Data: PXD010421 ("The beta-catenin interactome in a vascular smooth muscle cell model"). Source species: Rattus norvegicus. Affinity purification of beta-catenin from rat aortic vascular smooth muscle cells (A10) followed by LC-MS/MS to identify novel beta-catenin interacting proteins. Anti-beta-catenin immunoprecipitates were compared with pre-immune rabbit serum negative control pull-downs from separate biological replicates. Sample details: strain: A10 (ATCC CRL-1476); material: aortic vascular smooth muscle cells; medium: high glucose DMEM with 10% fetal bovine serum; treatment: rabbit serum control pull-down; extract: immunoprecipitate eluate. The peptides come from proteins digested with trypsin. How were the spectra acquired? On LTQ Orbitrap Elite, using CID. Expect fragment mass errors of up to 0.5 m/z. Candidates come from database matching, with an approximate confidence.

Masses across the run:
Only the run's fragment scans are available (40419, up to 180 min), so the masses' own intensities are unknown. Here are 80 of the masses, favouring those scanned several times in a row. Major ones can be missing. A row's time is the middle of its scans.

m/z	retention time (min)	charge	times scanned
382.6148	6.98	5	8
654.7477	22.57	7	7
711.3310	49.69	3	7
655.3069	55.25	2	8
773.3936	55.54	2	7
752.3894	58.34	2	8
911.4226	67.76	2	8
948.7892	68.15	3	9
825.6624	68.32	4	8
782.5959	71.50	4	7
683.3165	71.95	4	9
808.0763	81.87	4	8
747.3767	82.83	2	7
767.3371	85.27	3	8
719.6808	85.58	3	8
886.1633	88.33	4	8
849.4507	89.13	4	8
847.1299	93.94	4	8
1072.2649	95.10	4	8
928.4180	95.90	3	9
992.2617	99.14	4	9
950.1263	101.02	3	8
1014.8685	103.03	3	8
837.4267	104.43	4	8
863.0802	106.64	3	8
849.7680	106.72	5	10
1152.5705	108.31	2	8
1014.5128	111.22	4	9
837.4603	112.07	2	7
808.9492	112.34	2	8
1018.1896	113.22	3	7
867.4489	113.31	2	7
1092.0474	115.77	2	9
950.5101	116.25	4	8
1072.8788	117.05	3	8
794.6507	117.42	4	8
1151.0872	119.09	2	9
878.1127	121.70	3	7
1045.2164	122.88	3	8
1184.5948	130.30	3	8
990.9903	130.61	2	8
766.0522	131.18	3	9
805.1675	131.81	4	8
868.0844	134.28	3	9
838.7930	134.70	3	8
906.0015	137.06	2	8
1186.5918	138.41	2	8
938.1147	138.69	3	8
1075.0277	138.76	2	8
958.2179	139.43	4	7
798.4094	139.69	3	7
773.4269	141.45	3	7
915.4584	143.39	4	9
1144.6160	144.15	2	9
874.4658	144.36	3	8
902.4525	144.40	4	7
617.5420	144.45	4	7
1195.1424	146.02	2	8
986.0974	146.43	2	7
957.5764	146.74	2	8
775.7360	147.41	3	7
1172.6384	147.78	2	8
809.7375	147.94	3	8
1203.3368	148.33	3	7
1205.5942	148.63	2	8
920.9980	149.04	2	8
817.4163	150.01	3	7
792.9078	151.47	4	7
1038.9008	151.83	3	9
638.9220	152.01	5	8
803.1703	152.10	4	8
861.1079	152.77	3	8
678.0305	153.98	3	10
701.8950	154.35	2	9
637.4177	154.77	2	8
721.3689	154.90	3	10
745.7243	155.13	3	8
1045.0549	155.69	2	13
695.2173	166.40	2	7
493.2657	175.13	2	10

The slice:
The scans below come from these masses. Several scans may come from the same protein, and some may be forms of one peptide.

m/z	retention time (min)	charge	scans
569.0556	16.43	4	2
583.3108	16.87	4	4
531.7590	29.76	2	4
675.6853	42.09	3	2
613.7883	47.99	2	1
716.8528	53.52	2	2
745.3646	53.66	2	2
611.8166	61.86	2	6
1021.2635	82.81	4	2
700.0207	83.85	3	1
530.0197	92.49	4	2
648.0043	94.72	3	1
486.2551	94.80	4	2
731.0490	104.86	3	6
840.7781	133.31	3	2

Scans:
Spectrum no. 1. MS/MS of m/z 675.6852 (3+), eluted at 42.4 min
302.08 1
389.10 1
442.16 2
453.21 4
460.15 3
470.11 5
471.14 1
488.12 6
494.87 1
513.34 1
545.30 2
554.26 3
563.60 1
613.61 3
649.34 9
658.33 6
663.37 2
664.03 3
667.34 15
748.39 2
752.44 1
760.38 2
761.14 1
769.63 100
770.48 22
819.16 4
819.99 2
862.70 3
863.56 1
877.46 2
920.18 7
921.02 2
Proposed peptide: GEDSVPDTVHHVVVPVNPK, high, 99%
From: ATP-dependent RNA helicase DDX1 (Ddx1, Q641Y8)
What each peak is:
y5 554.26
y14^2 769.63
y15^2 819.16
y16^2 862.70
y17^2 920.18
b5 488.12
b5-H2O 470.11
a5 460.15
b5-H2O 13C 471.14

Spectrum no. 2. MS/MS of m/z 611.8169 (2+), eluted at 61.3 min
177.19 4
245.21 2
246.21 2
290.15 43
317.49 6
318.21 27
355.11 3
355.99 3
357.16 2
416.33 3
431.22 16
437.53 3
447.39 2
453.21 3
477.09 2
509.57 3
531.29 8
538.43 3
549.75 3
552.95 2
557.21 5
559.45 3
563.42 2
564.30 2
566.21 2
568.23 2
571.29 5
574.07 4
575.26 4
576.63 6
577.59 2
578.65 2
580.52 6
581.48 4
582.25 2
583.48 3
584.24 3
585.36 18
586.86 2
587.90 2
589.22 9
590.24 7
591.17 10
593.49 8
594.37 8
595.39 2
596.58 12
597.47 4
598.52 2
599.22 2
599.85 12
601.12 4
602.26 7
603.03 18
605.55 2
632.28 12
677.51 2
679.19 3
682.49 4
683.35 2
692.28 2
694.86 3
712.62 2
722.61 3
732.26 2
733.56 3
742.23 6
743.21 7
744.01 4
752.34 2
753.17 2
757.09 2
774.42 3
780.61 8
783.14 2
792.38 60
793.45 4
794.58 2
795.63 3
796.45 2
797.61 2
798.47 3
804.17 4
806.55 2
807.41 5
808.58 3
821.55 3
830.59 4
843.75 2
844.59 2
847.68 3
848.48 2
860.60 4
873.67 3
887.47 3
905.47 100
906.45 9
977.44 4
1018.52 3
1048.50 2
Proposed peptide: [Carbamidomethyl]-FLIC[Carbamidomethyl]TDVAAR, fairly high, 85% or another sequence or form, very low, 15%
From: ATP-dependent RNA helicase DDX1 (Ddx1, Q641Y8)
What each peak is:
y2 246.21
y4 416.33
y5 531.29
y6 632.28
y7 792.38
y8 905.47
y9 1018.52
b2 318.21
b3 431.22
b4 591.17
b5 692.28
b6 807.41
b7 906.45
b8 977.44
b9 1048.50
y7-H2O 774.42
y8-H2O 887.47
a1 177.19
a2 290.15
precursor-H2O^2 603.03
y7 13C 793.45

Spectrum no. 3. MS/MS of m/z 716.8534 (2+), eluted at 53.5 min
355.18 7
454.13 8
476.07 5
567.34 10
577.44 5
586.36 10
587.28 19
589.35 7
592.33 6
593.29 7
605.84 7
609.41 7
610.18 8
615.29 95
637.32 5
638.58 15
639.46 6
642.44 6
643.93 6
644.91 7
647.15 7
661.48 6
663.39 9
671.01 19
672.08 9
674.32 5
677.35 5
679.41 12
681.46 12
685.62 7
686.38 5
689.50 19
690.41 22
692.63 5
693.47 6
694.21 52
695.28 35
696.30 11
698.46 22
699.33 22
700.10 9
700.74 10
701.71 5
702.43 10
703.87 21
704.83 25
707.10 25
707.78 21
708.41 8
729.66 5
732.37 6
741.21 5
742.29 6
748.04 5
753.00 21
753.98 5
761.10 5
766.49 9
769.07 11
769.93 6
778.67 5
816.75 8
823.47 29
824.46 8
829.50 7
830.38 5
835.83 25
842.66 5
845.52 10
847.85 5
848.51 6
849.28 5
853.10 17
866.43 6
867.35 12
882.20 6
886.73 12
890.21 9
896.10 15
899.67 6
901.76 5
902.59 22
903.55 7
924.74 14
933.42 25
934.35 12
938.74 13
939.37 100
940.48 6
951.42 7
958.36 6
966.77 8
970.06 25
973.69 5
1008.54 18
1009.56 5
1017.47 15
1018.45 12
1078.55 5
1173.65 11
Proposed peptide: GFGYGQGAGALVHAQ, high, 99%
From: Cysteine and glycine-rich protein 2 (Csrp2, Q62908)
What each peak is:
y3 355.18
y5 567.34
y6 638.58
y8 766.49
y9 823.47
y11 1008.54
y12^2 586.36
y13^2 615.29
b6 610.18
b10 866.43
b12 1078.55
b6-H2O 592.33
b6-NH3 593.29
b10-H2O 848.51
y4 or a5 454.13
precursor-H2O^2 707.78
y6 13C 639.46
y9 13C 824.46
y11 13C 1009.56

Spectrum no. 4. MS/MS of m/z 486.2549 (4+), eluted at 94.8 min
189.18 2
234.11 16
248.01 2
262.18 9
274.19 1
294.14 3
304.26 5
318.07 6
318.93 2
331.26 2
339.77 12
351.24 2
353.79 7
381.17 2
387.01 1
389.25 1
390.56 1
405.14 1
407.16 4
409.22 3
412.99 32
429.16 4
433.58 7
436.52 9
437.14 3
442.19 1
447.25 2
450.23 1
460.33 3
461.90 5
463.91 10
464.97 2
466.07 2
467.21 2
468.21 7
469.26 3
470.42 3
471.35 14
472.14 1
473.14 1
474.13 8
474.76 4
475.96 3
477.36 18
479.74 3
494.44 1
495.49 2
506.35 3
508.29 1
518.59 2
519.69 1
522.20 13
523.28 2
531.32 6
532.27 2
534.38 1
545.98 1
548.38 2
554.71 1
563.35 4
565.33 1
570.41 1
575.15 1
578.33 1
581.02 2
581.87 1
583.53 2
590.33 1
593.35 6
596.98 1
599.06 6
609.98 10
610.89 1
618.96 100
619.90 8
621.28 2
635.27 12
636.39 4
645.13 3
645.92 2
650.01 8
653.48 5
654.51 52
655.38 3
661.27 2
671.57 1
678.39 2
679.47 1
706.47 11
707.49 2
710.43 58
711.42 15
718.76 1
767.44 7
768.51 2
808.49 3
Proposed peptide: GHVDILAPTVQELAALEK with a calcium ion in place of two protons (+37.947 Da); the site is not settled, fairly high, 90%
From: ATP-dependent RNA helicase DDX1 (Ddx1, Q641Y8)
What each peak is:
y4 460.33
y5 531.32
y11^2 618.96
y12^2 654.51
y13^2 710.43
y14^2 767.44
b3 294.14
b4 409.22
b5 522.20
b6 635.27
b12^2 650.01
y11-H2O^2 609.98
b13^2 or b7 706.47
b5 13C 523.28
y5 13C 532.27
b6 13C 636.39

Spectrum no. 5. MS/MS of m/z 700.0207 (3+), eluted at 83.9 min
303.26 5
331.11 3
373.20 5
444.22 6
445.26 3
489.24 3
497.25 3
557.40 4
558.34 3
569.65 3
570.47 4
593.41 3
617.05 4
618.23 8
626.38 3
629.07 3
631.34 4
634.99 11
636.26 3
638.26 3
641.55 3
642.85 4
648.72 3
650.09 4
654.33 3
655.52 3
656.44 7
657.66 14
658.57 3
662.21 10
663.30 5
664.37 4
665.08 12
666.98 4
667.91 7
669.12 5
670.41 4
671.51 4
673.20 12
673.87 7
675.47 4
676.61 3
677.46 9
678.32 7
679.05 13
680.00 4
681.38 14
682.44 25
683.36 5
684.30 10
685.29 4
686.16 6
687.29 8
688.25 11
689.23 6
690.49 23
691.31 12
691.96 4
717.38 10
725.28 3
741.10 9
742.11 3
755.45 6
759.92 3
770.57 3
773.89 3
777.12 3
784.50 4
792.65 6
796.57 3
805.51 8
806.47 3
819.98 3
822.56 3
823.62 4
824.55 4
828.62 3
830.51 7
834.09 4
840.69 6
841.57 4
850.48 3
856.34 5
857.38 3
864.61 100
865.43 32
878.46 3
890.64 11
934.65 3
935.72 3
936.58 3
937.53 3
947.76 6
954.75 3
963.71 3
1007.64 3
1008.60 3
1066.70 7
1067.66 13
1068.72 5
Proposed peptide: [Carbamidomethyl]-ALHEQEIDFQLVEAVDGK, low, 45% or ALH[Carbamidomethyl]EQEIDFQLVEAVDGK, very low, 20% or ALHE[Carbamidomethyl]QEIDFQLVEAVDGK, very low, 5% or another sequence or form, very low, 30%
The doubt is over which residue is modified.
From: procollagen galactosyltransferase (Colgalt1, A6K9X0), if the peptide is right
What each peak is for the leading candidate:
y5 489.24
y6 618.23
y7 717.38
y8 830.51
y17^3 657.66
b5 636.26
b7 878.46
b10^2 634.99
b12^2 741.10
b13^2 805.51
b15^2 890.64
b11-H2O^2 682.44

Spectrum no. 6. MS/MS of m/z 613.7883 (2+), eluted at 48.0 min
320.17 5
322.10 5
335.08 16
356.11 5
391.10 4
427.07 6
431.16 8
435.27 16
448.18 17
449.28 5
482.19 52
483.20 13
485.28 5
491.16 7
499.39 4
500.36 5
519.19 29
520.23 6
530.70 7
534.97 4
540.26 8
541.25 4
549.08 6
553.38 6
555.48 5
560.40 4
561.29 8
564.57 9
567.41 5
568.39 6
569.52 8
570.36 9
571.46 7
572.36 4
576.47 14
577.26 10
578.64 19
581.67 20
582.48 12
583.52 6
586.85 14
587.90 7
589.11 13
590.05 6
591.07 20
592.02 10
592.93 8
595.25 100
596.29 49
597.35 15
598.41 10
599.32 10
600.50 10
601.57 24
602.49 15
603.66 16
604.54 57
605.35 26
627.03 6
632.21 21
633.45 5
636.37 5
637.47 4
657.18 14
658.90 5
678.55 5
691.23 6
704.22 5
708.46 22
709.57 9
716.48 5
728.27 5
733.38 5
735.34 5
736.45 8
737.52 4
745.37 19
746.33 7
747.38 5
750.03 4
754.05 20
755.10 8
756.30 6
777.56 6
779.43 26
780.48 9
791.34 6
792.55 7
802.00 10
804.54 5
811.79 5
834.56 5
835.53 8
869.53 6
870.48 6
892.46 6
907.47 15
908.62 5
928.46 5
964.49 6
Proposed peptide: [Carbamidomethyl]-M[Oxidation]DQAIIFC[Carbamidomethyl]R, low, 60% or M[Oxidation]D[Carbamidomethyl]QAIIFC[Carbamidomethyl]R, very low, 10% or another sequence or form, very low, 30%
The doubt is over which residue is modified.
From: ATP-dependent RNA helicase DDX1 (Ddx1, Q641Y8), if the peptide is right
What each peak is for the leading candidate:
y2 335.08
y3 482.19
y4 595.25
y5 708.46
y6 779.43
y7 907.47
b2 320.17
b3 448.18
b4 519.19
b5 632.21
b6 745.37
b7 892.46
b3-NH3 431.16
precursor-H2O^2 604.54
b3 13C 449.28
y3 13C 483.20
b4 13C 520.23
y4 13C 596.29
y5 13C 709.57
b6 13C 746.33
y6 13C 780.48
y7 13C 908.62

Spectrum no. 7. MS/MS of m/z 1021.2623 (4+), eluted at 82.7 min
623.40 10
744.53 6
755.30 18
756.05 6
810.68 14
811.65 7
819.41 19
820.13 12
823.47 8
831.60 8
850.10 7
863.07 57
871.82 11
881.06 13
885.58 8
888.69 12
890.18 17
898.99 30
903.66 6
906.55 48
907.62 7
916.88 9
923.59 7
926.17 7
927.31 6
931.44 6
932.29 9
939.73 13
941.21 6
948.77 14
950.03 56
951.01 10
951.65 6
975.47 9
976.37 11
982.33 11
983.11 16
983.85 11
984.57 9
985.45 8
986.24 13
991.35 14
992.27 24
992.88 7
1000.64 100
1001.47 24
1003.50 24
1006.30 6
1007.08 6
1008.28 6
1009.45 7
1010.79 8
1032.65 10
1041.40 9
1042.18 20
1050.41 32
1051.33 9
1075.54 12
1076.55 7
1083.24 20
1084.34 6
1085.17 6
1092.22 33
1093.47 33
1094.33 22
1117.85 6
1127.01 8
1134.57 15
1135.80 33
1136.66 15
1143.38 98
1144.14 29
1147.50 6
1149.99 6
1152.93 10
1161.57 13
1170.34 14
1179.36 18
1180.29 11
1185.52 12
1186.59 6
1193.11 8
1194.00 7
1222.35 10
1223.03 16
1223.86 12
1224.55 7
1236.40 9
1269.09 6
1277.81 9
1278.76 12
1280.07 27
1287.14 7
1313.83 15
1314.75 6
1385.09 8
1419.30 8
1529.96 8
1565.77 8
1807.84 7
Proposed peptide: TFPSVRQSSGLYSLSSVVSVTSSSQPVTC[Carbamidomethyl]NVAHPATNTK at M+1, medium, 65% or TFPSVRQ[Deamidated]SSGLYSLSSVVSVTSSSQPVTC[Carbamidomethyl]NVAHPATNTK, very low, 15% or another sequence or form, very low, 20%
A deamidated peptide is hard to tell from a heavier isotope of the unmodified one.
What each peak is for the leading candidate:
y12 1313.83
y15^2 819.41
y16^2 863.07
y17^2 906.55
y18^2 950.03
y19^2 1000.64
y20^2 1050.41
y22^2 1143.38
y24^2 1236.40
y25^2 1280.07
b8 903.66
b17^2 898.99
b18^2 948.77
b19^2 992.27
b21^2 1092.22
b22^2 1135.80
b23^2 1179.36
b24^2 1223.03
b19-H2O^2 983.11
b20-H2O^2 1032.65
b23-H2O^2 1170.34
b25-H2O^2 1277.81
y12 13C 1314.75

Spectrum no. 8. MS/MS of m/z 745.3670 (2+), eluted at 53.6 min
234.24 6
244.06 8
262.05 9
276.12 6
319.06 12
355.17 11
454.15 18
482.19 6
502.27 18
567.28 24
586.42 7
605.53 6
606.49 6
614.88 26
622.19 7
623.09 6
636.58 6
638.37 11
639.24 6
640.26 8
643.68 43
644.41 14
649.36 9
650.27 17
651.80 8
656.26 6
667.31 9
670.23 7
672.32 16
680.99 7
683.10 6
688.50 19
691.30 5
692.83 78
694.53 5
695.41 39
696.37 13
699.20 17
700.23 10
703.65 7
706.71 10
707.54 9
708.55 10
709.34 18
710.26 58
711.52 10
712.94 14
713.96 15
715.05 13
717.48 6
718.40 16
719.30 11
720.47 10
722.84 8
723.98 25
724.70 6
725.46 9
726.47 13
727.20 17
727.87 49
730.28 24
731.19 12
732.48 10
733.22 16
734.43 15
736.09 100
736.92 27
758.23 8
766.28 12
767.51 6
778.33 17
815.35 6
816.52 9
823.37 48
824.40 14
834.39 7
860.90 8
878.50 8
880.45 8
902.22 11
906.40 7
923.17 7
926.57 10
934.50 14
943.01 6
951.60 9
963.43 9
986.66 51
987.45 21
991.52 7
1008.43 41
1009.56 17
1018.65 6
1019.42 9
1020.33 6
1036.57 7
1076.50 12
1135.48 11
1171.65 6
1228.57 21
Proposed peptide: [Carbamidomethyl]-GFGYGQGAGALVHAQ, very low, 35% or another sequence or form, medium, 65%
From: Cysteine and glycine-rich protein 2 (Csrp2, Q62908), if the peptide is right
What each peak is:
y3 355.17
y4 454.15
y5 567.28
y6 638.37
y7 695.41
y8 766.28
y9 823.37
y11 1008.43
y12 1171.65
y12^2 586.42
y13 1228.57
y13^2 614.88
y14^2 688.50
b2 262.05
b3 319.06
b4 482.19
b6 667.31
b11 1036.57
b12 1135.48
y11-NH3 991.52
b2-H2O 244.06
b6-NH3 650.27
b8-NH3 778.33
b9-H2O 834.39
b10-NH3 906.40
b11-NH3 1019.42
precursor-H2O^2 736.09
y7 13C 696.37
y9 13C 824.40
y11 13C 1009.56
b11-NH3 13C 1020.33

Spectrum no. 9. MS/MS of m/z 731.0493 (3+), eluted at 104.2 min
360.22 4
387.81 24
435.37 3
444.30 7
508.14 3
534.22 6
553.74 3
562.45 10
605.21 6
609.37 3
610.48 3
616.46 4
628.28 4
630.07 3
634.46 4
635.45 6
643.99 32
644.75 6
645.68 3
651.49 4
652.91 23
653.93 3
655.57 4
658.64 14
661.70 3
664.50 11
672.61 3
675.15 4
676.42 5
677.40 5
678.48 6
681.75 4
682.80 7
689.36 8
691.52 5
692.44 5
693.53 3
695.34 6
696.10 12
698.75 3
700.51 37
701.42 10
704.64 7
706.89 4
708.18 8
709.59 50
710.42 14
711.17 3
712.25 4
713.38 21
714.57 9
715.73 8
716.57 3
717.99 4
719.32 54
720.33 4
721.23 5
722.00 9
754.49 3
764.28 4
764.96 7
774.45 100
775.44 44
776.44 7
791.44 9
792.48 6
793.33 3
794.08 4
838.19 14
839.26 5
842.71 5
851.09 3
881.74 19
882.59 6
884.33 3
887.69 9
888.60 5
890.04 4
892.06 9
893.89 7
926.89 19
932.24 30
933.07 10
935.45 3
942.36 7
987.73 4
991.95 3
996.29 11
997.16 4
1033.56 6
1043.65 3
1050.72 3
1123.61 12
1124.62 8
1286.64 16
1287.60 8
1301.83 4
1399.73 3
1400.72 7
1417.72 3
Proposed peptide: EAQTSFLH[Carbamidomethyl]LGYLPNQLFR, fairly high, 85% or another sequence or form, very low, 15%
From: ATP-dependent RNA helicase DDX1 (Ddx1, Q641Y8)
What each peak is:
y3 435.37
y5 677.40
y6 774.45
y6^2 387.81
y7 887.69
y8 1050.72
y11^2 708.18
y13^2 838.19
y14^2 881.74
y15^2 932.24
y16^2 996.29
b6 664.50
b11^2 652.91
b12 1417.72
b12^2 709.59
b10-H2O 1123.61
b10-H2O^2 562.45
b11-H2O^2 643.99
b12-H2O^2 700.51
b16-H2O^2 926.89
y6 13C 775.44
y7 13C 888.60
b10-H2O 13C 1124.62

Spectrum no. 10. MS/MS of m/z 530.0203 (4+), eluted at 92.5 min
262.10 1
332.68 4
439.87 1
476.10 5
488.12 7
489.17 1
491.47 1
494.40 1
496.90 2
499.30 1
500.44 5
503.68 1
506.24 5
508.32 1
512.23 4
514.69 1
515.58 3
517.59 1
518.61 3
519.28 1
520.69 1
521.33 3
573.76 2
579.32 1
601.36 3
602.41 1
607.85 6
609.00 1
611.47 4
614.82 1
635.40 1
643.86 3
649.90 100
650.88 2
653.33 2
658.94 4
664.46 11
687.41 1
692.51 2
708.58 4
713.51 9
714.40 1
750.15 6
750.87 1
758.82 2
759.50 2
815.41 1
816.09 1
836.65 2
Proposed peptide: unidentified

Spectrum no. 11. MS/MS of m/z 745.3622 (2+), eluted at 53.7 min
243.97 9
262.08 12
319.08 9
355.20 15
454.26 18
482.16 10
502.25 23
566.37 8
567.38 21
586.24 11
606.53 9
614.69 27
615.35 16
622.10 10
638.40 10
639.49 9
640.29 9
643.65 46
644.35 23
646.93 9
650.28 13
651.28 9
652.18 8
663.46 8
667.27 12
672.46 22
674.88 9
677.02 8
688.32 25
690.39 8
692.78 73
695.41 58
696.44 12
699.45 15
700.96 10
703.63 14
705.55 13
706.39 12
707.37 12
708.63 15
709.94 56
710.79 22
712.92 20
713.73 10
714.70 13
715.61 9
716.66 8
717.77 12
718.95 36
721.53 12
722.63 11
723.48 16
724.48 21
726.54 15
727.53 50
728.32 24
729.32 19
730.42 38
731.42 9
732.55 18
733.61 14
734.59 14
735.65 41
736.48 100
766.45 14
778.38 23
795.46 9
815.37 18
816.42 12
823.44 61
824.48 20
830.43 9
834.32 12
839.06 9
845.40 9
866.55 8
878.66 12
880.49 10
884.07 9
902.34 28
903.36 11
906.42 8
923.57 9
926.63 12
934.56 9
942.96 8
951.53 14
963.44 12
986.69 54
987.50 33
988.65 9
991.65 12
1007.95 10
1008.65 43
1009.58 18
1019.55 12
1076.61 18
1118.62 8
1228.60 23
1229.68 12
Proposed peptide: [Carbamidomethyl]-GFGYGQGAGALVHAQ, very low, 30% or another sequence or form, medium, 70%
From: Cysteine and glycine-rich protein 2 (Csrp2, Q62908), if the peptide is right
What each peak is:
y3 355.20
y4 454.26
y5 567.38
y6 638.40
y7 695.41
y8 766.45
y9 823.44
y10 951.53
y11 1008.65
y13 1228.60
b2 262.08
b3 319.08
b4 482.16
b6 667.27
b8 795.46
b6-NH3 650.28
b8-NH3 778.38
b10-NH3 906.42
precursor-H2O^2 736.48
y7 13C 696.44
y9 13C 824.48
y11 13C 1009.58
y13 13C 1229.68

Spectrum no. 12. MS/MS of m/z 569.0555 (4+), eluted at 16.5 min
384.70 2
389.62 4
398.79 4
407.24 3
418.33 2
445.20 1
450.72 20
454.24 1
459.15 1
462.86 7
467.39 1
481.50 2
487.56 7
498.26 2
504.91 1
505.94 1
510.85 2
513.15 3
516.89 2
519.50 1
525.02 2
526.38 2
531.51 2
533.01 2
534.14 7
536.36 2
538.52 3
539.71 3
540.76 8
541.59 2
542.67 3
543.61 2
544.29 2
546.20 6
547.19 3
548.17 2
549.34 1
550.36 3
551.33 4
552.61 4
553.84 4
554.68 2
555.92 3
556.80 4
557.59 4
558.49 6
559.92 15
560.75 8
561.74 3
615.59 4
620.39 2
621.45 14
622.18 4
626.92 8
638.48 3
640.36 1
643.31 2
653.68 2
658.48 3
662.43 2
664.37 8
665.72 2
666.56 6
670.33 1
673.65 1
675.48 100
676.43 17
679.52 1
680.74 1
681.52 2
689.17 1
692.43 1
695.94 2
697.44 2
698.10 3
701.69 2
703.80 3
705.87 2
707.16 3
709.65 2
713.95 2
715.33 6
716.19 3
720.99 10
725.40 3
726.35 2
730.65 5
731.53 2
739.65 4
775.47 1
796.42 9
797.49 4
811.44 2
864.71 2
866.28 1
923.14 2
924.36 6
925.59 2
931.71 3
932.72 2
Proposed peptide: LGIKPESAQPHRPTTNPNTSK, high, 99%
From: Cysteine and glycine-rich protein 2 (Csrp2, Q62908)
What each peak is:
y5 546.20
y11^2 626.92
y12^2 675.48
y12^3 450.72
y20^3 720.99
b7 725.40
b8 796.42
b9 924.36
y17^3 or b6-NH3 621.45
b7 13C 726.35
b8 13C 797.49

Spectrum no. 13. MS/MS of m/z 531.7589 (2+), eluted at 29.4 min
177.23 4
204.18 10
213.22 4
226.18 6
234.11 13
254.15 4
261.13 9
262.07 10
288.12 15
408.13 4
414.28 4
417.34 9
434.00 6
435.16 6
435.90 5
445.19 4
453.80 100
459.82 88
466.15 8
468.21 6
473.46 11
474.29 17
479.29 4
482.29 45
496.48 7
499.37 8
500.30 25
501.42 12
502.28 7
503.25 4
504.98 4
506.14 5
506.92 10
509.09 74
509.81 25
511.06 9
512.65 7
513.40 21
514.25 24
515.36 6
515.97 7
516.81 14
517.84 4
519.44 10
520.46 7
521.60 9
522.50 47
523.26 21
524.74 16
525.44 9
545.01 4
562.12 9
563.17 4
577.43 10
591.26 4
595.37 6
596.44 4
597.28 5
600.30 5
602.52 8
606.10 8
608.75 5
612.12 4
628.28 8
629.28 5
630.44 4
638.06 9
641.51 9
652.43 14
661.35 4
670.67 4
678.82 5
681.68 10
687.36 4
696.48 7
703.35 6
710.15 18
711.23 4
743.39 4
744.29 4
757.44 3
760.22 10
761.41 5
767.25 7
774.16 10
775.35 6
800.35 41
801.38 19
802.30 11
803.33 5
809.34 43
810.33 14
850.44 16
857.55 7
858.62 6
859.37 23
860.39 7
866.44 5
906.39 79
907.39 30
Proposed peptide: [Carbamidomethyl]-VPVDEFDGK, medium, 80% or another sequence or form, very low, 20%
From: ATP-dependent RNA helicase DDX1 (Ddx1, Q641Y8), if the peptide is right
What each peak is:
y2 204.18
y4 466.15
y5 595.37
y6 710.15
y7 809.34
y8 906.39
y8^2 453.80
b2 254.15
b4 468.21
b5 597.28
b6 744.29
b7 859.37
a2 226.18
precursor-H2O^2 522.50
y6 13C 711.23
y7 13C 810.33
b7 13C 860.39
y8 13C 907.39

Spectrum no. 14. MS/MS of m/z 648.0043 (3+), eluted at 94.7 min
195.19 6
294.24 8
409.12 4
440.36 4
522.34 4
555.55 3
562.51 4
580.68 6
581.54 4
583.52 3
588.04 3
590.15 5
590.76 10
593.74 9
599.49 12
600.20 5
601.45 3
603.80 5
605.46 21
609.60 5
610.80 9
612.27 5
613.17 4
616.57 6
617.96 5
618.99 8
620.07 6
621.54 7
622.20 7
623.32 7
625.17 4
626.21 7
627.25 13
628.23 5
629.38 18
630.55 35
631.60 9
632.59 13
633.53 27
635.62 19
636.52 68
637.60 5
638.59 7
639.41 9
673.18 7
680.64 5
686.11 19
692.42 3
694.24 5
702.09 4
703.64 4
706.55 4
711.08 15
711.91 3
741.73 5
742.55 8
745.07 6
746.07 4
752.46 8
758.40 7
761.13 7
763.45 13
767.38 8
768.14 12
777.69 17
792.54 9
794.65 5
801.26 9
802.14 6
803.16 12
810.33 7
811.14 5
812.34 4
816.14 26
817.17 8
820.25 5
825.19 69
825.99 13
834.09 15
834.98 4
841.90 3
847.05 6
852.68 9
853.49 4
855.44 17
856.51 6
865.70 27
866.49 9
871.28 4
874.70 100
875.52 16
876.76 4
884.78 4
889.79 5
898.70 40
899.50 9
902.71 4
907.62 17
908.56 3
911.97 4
Proposed peptide: no reliable match

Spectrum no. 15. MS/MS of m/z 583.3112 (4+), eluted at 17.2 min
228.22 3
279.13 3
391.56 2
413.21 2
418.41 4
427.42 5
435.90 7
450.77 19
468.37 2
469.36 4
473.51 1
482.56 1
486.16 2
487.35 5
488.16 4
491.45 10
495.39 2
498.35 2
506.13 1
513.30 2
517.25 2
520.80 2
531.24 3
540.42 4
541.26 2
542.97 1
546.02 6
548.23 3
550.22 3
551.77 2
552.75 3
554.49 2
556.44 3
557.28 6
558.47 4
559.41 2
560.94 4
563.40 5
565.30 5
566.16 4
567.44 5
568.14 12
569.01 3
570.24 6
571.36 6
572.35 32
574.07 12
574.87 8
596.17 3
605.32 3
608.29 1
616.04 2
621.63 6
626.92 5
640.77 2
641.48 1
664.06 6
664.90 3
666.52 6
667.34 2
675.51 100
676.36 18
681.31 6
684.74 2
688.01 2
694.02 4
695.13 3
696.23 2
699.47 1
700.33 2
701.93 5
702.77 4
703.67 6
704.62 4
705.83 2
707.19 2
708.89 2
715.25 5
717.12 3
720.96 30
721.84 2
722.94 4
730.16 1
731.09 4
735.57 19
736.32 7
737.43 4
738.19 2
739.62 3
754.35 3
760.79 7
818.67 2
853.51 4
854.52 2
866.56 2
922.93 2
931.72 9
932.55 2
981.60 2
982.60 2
Compared with scan 12, the neutral mass is about 57.02 Da heavier. Recurring here: that scan's y12^2, y12^3 and y20^3. Moved by the same mass: that scan's b8 to 853.51, b9 to 981.60.
Proposed peptide: [Carbamidomethyl]-LGIKPESAQPHRPTTNPNTSK, medium, 80% or another sequence or form, very low, 20%
From: Cysteine and glycine-rich protein 2 (Csrp2, Q62908), if the peptide is right
What each peak is:
y12^2 675.51
y12^3 450.77
y17^2 931.72
y20^3 720.96
b2 228.22
b4 469.36
b8 853.51
b9 981.60
b9^2 491.45
b8 13C 854.52

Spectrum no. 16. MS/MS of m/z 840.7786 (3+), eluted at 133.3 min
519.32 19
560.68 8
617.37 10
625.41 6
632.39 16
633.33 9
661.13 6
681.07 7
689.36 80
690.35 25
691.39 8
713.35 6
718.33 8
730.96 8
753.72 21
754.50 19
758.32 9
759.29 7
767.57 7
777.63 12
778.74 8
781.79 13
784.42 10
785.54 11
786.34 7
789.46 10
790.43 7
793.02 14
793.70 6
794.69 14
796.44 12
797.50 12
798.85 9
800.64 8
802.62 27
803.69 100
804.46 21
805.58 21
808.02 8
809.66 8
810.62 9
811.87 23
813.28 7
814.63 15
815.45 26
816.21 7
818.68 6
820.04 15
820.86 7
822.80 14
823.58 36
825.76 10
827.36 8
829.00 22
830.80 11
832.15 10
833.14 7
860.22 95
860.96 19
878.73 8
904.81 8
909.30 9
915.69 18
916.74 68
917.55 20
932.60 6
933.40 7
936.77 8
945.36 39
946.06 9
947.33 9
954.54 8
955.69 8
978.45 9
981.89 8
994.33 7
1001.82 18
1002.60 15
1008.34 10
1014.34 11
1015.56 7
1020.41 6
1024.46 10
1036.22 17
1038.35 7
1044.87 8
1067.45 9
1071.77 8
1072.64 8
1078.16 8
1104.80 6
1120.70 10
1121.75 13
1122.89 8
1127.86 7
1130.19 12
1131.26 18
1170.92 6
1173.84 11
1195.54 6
Proposed peptide: FLGGTTDTTILEADAVLLGLQESR, fairly high, 90%
From: RCG41402, isoform CRA_b (rCG_41402, A6IH68)
What each peak is:
y4 519.32
y5 632.39
y6 689.36
y7 802.62
b11 1120.70
b12^2 625.41
b16^2 803.69
b17^2 860.22
b18^2 916.74
b19^2 945.36
b20^2 1001.82
b22^2 1130.19
b23^2 1173.84
y6 13C 690.35

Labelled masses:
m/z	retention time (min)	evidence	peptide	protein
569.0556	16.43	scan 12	LGIKPESAQPHRPTTNPNTSK	Csrp2
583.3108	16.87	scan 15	[Carbamidomethyl]-LGIKPESAQPHRPTTNPNTSK (uncertain)	Csrp2, if the peptide is right
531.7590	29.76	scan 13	[Carbamidomethyl]-VPVDEFDGK (uncertain)	Ddx1, if the peptide is right
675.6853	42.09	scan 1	GEDSVPDTVHHVVVPVNPK	Ddx1
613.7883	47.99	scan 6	[Carbamidomethyl]-M[Oxidation]DQAIIFC[Carbamidomethyl]R (uncertain)	Ddx1, if the peptide is right
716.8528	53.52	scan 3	GFGYGQGAGALVHAQ	Csrp2
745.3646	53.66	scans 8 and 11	[Carbamidomethyl]-GFGYGQGAGALVHAQ (only a guess)	Csrp2, if the peptide is right
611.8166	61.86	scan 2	[Carbamidomethyl]-FLIC[Carbamidomethyl]TDVAAR	Ddx1
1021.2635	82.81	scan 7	TFPSVRQSSGLYSLSSVVSVTSSSQPVTC[Carbamidomethyl]NVAHPATNTK at M+1 (uncertain)	-
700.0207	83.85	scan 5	[Carbamidomethyl]-ALHEQEIDFQLVEAVDGK (only a guess)	Colgalt1, if the peptide is right
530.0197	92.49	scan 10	unknown	-
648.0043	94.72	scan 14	unknown	-
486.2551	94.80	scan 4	GHVDILAPTVQELAALEK plus a calcium ion in place of two protons (+37.947 Da), site not determined	Ddx1
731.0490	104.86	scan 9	EAQTSFLH[Carbamidomethyl]LGYLPNQLFR	Ddx1
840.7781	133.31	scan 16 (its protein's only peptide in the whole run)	FLGGTTDTTILEADAVLLGLQESR	RCG41402, isoform CRA_b (A6IH68) (rests on one peptide)

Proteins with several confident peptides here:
- Scans 1, 2, 4 and 9: 4 peptides of ATP-dependent RNA helicase DDX1 (Ddx1, Q641Y8). These scans cover residues 433-451, 568-577 and 703-738 of its 740 residues. Scans 6 and 13 may belong here too.
- Scans 3 and 12: 2 peptides of Cysteine and glycine-rich protein 2 (Csrp2, Q62908). These scans cover residues 88-108 and 179-193 of its 193 residues. Scans 8, 11 and 15 may belong here too.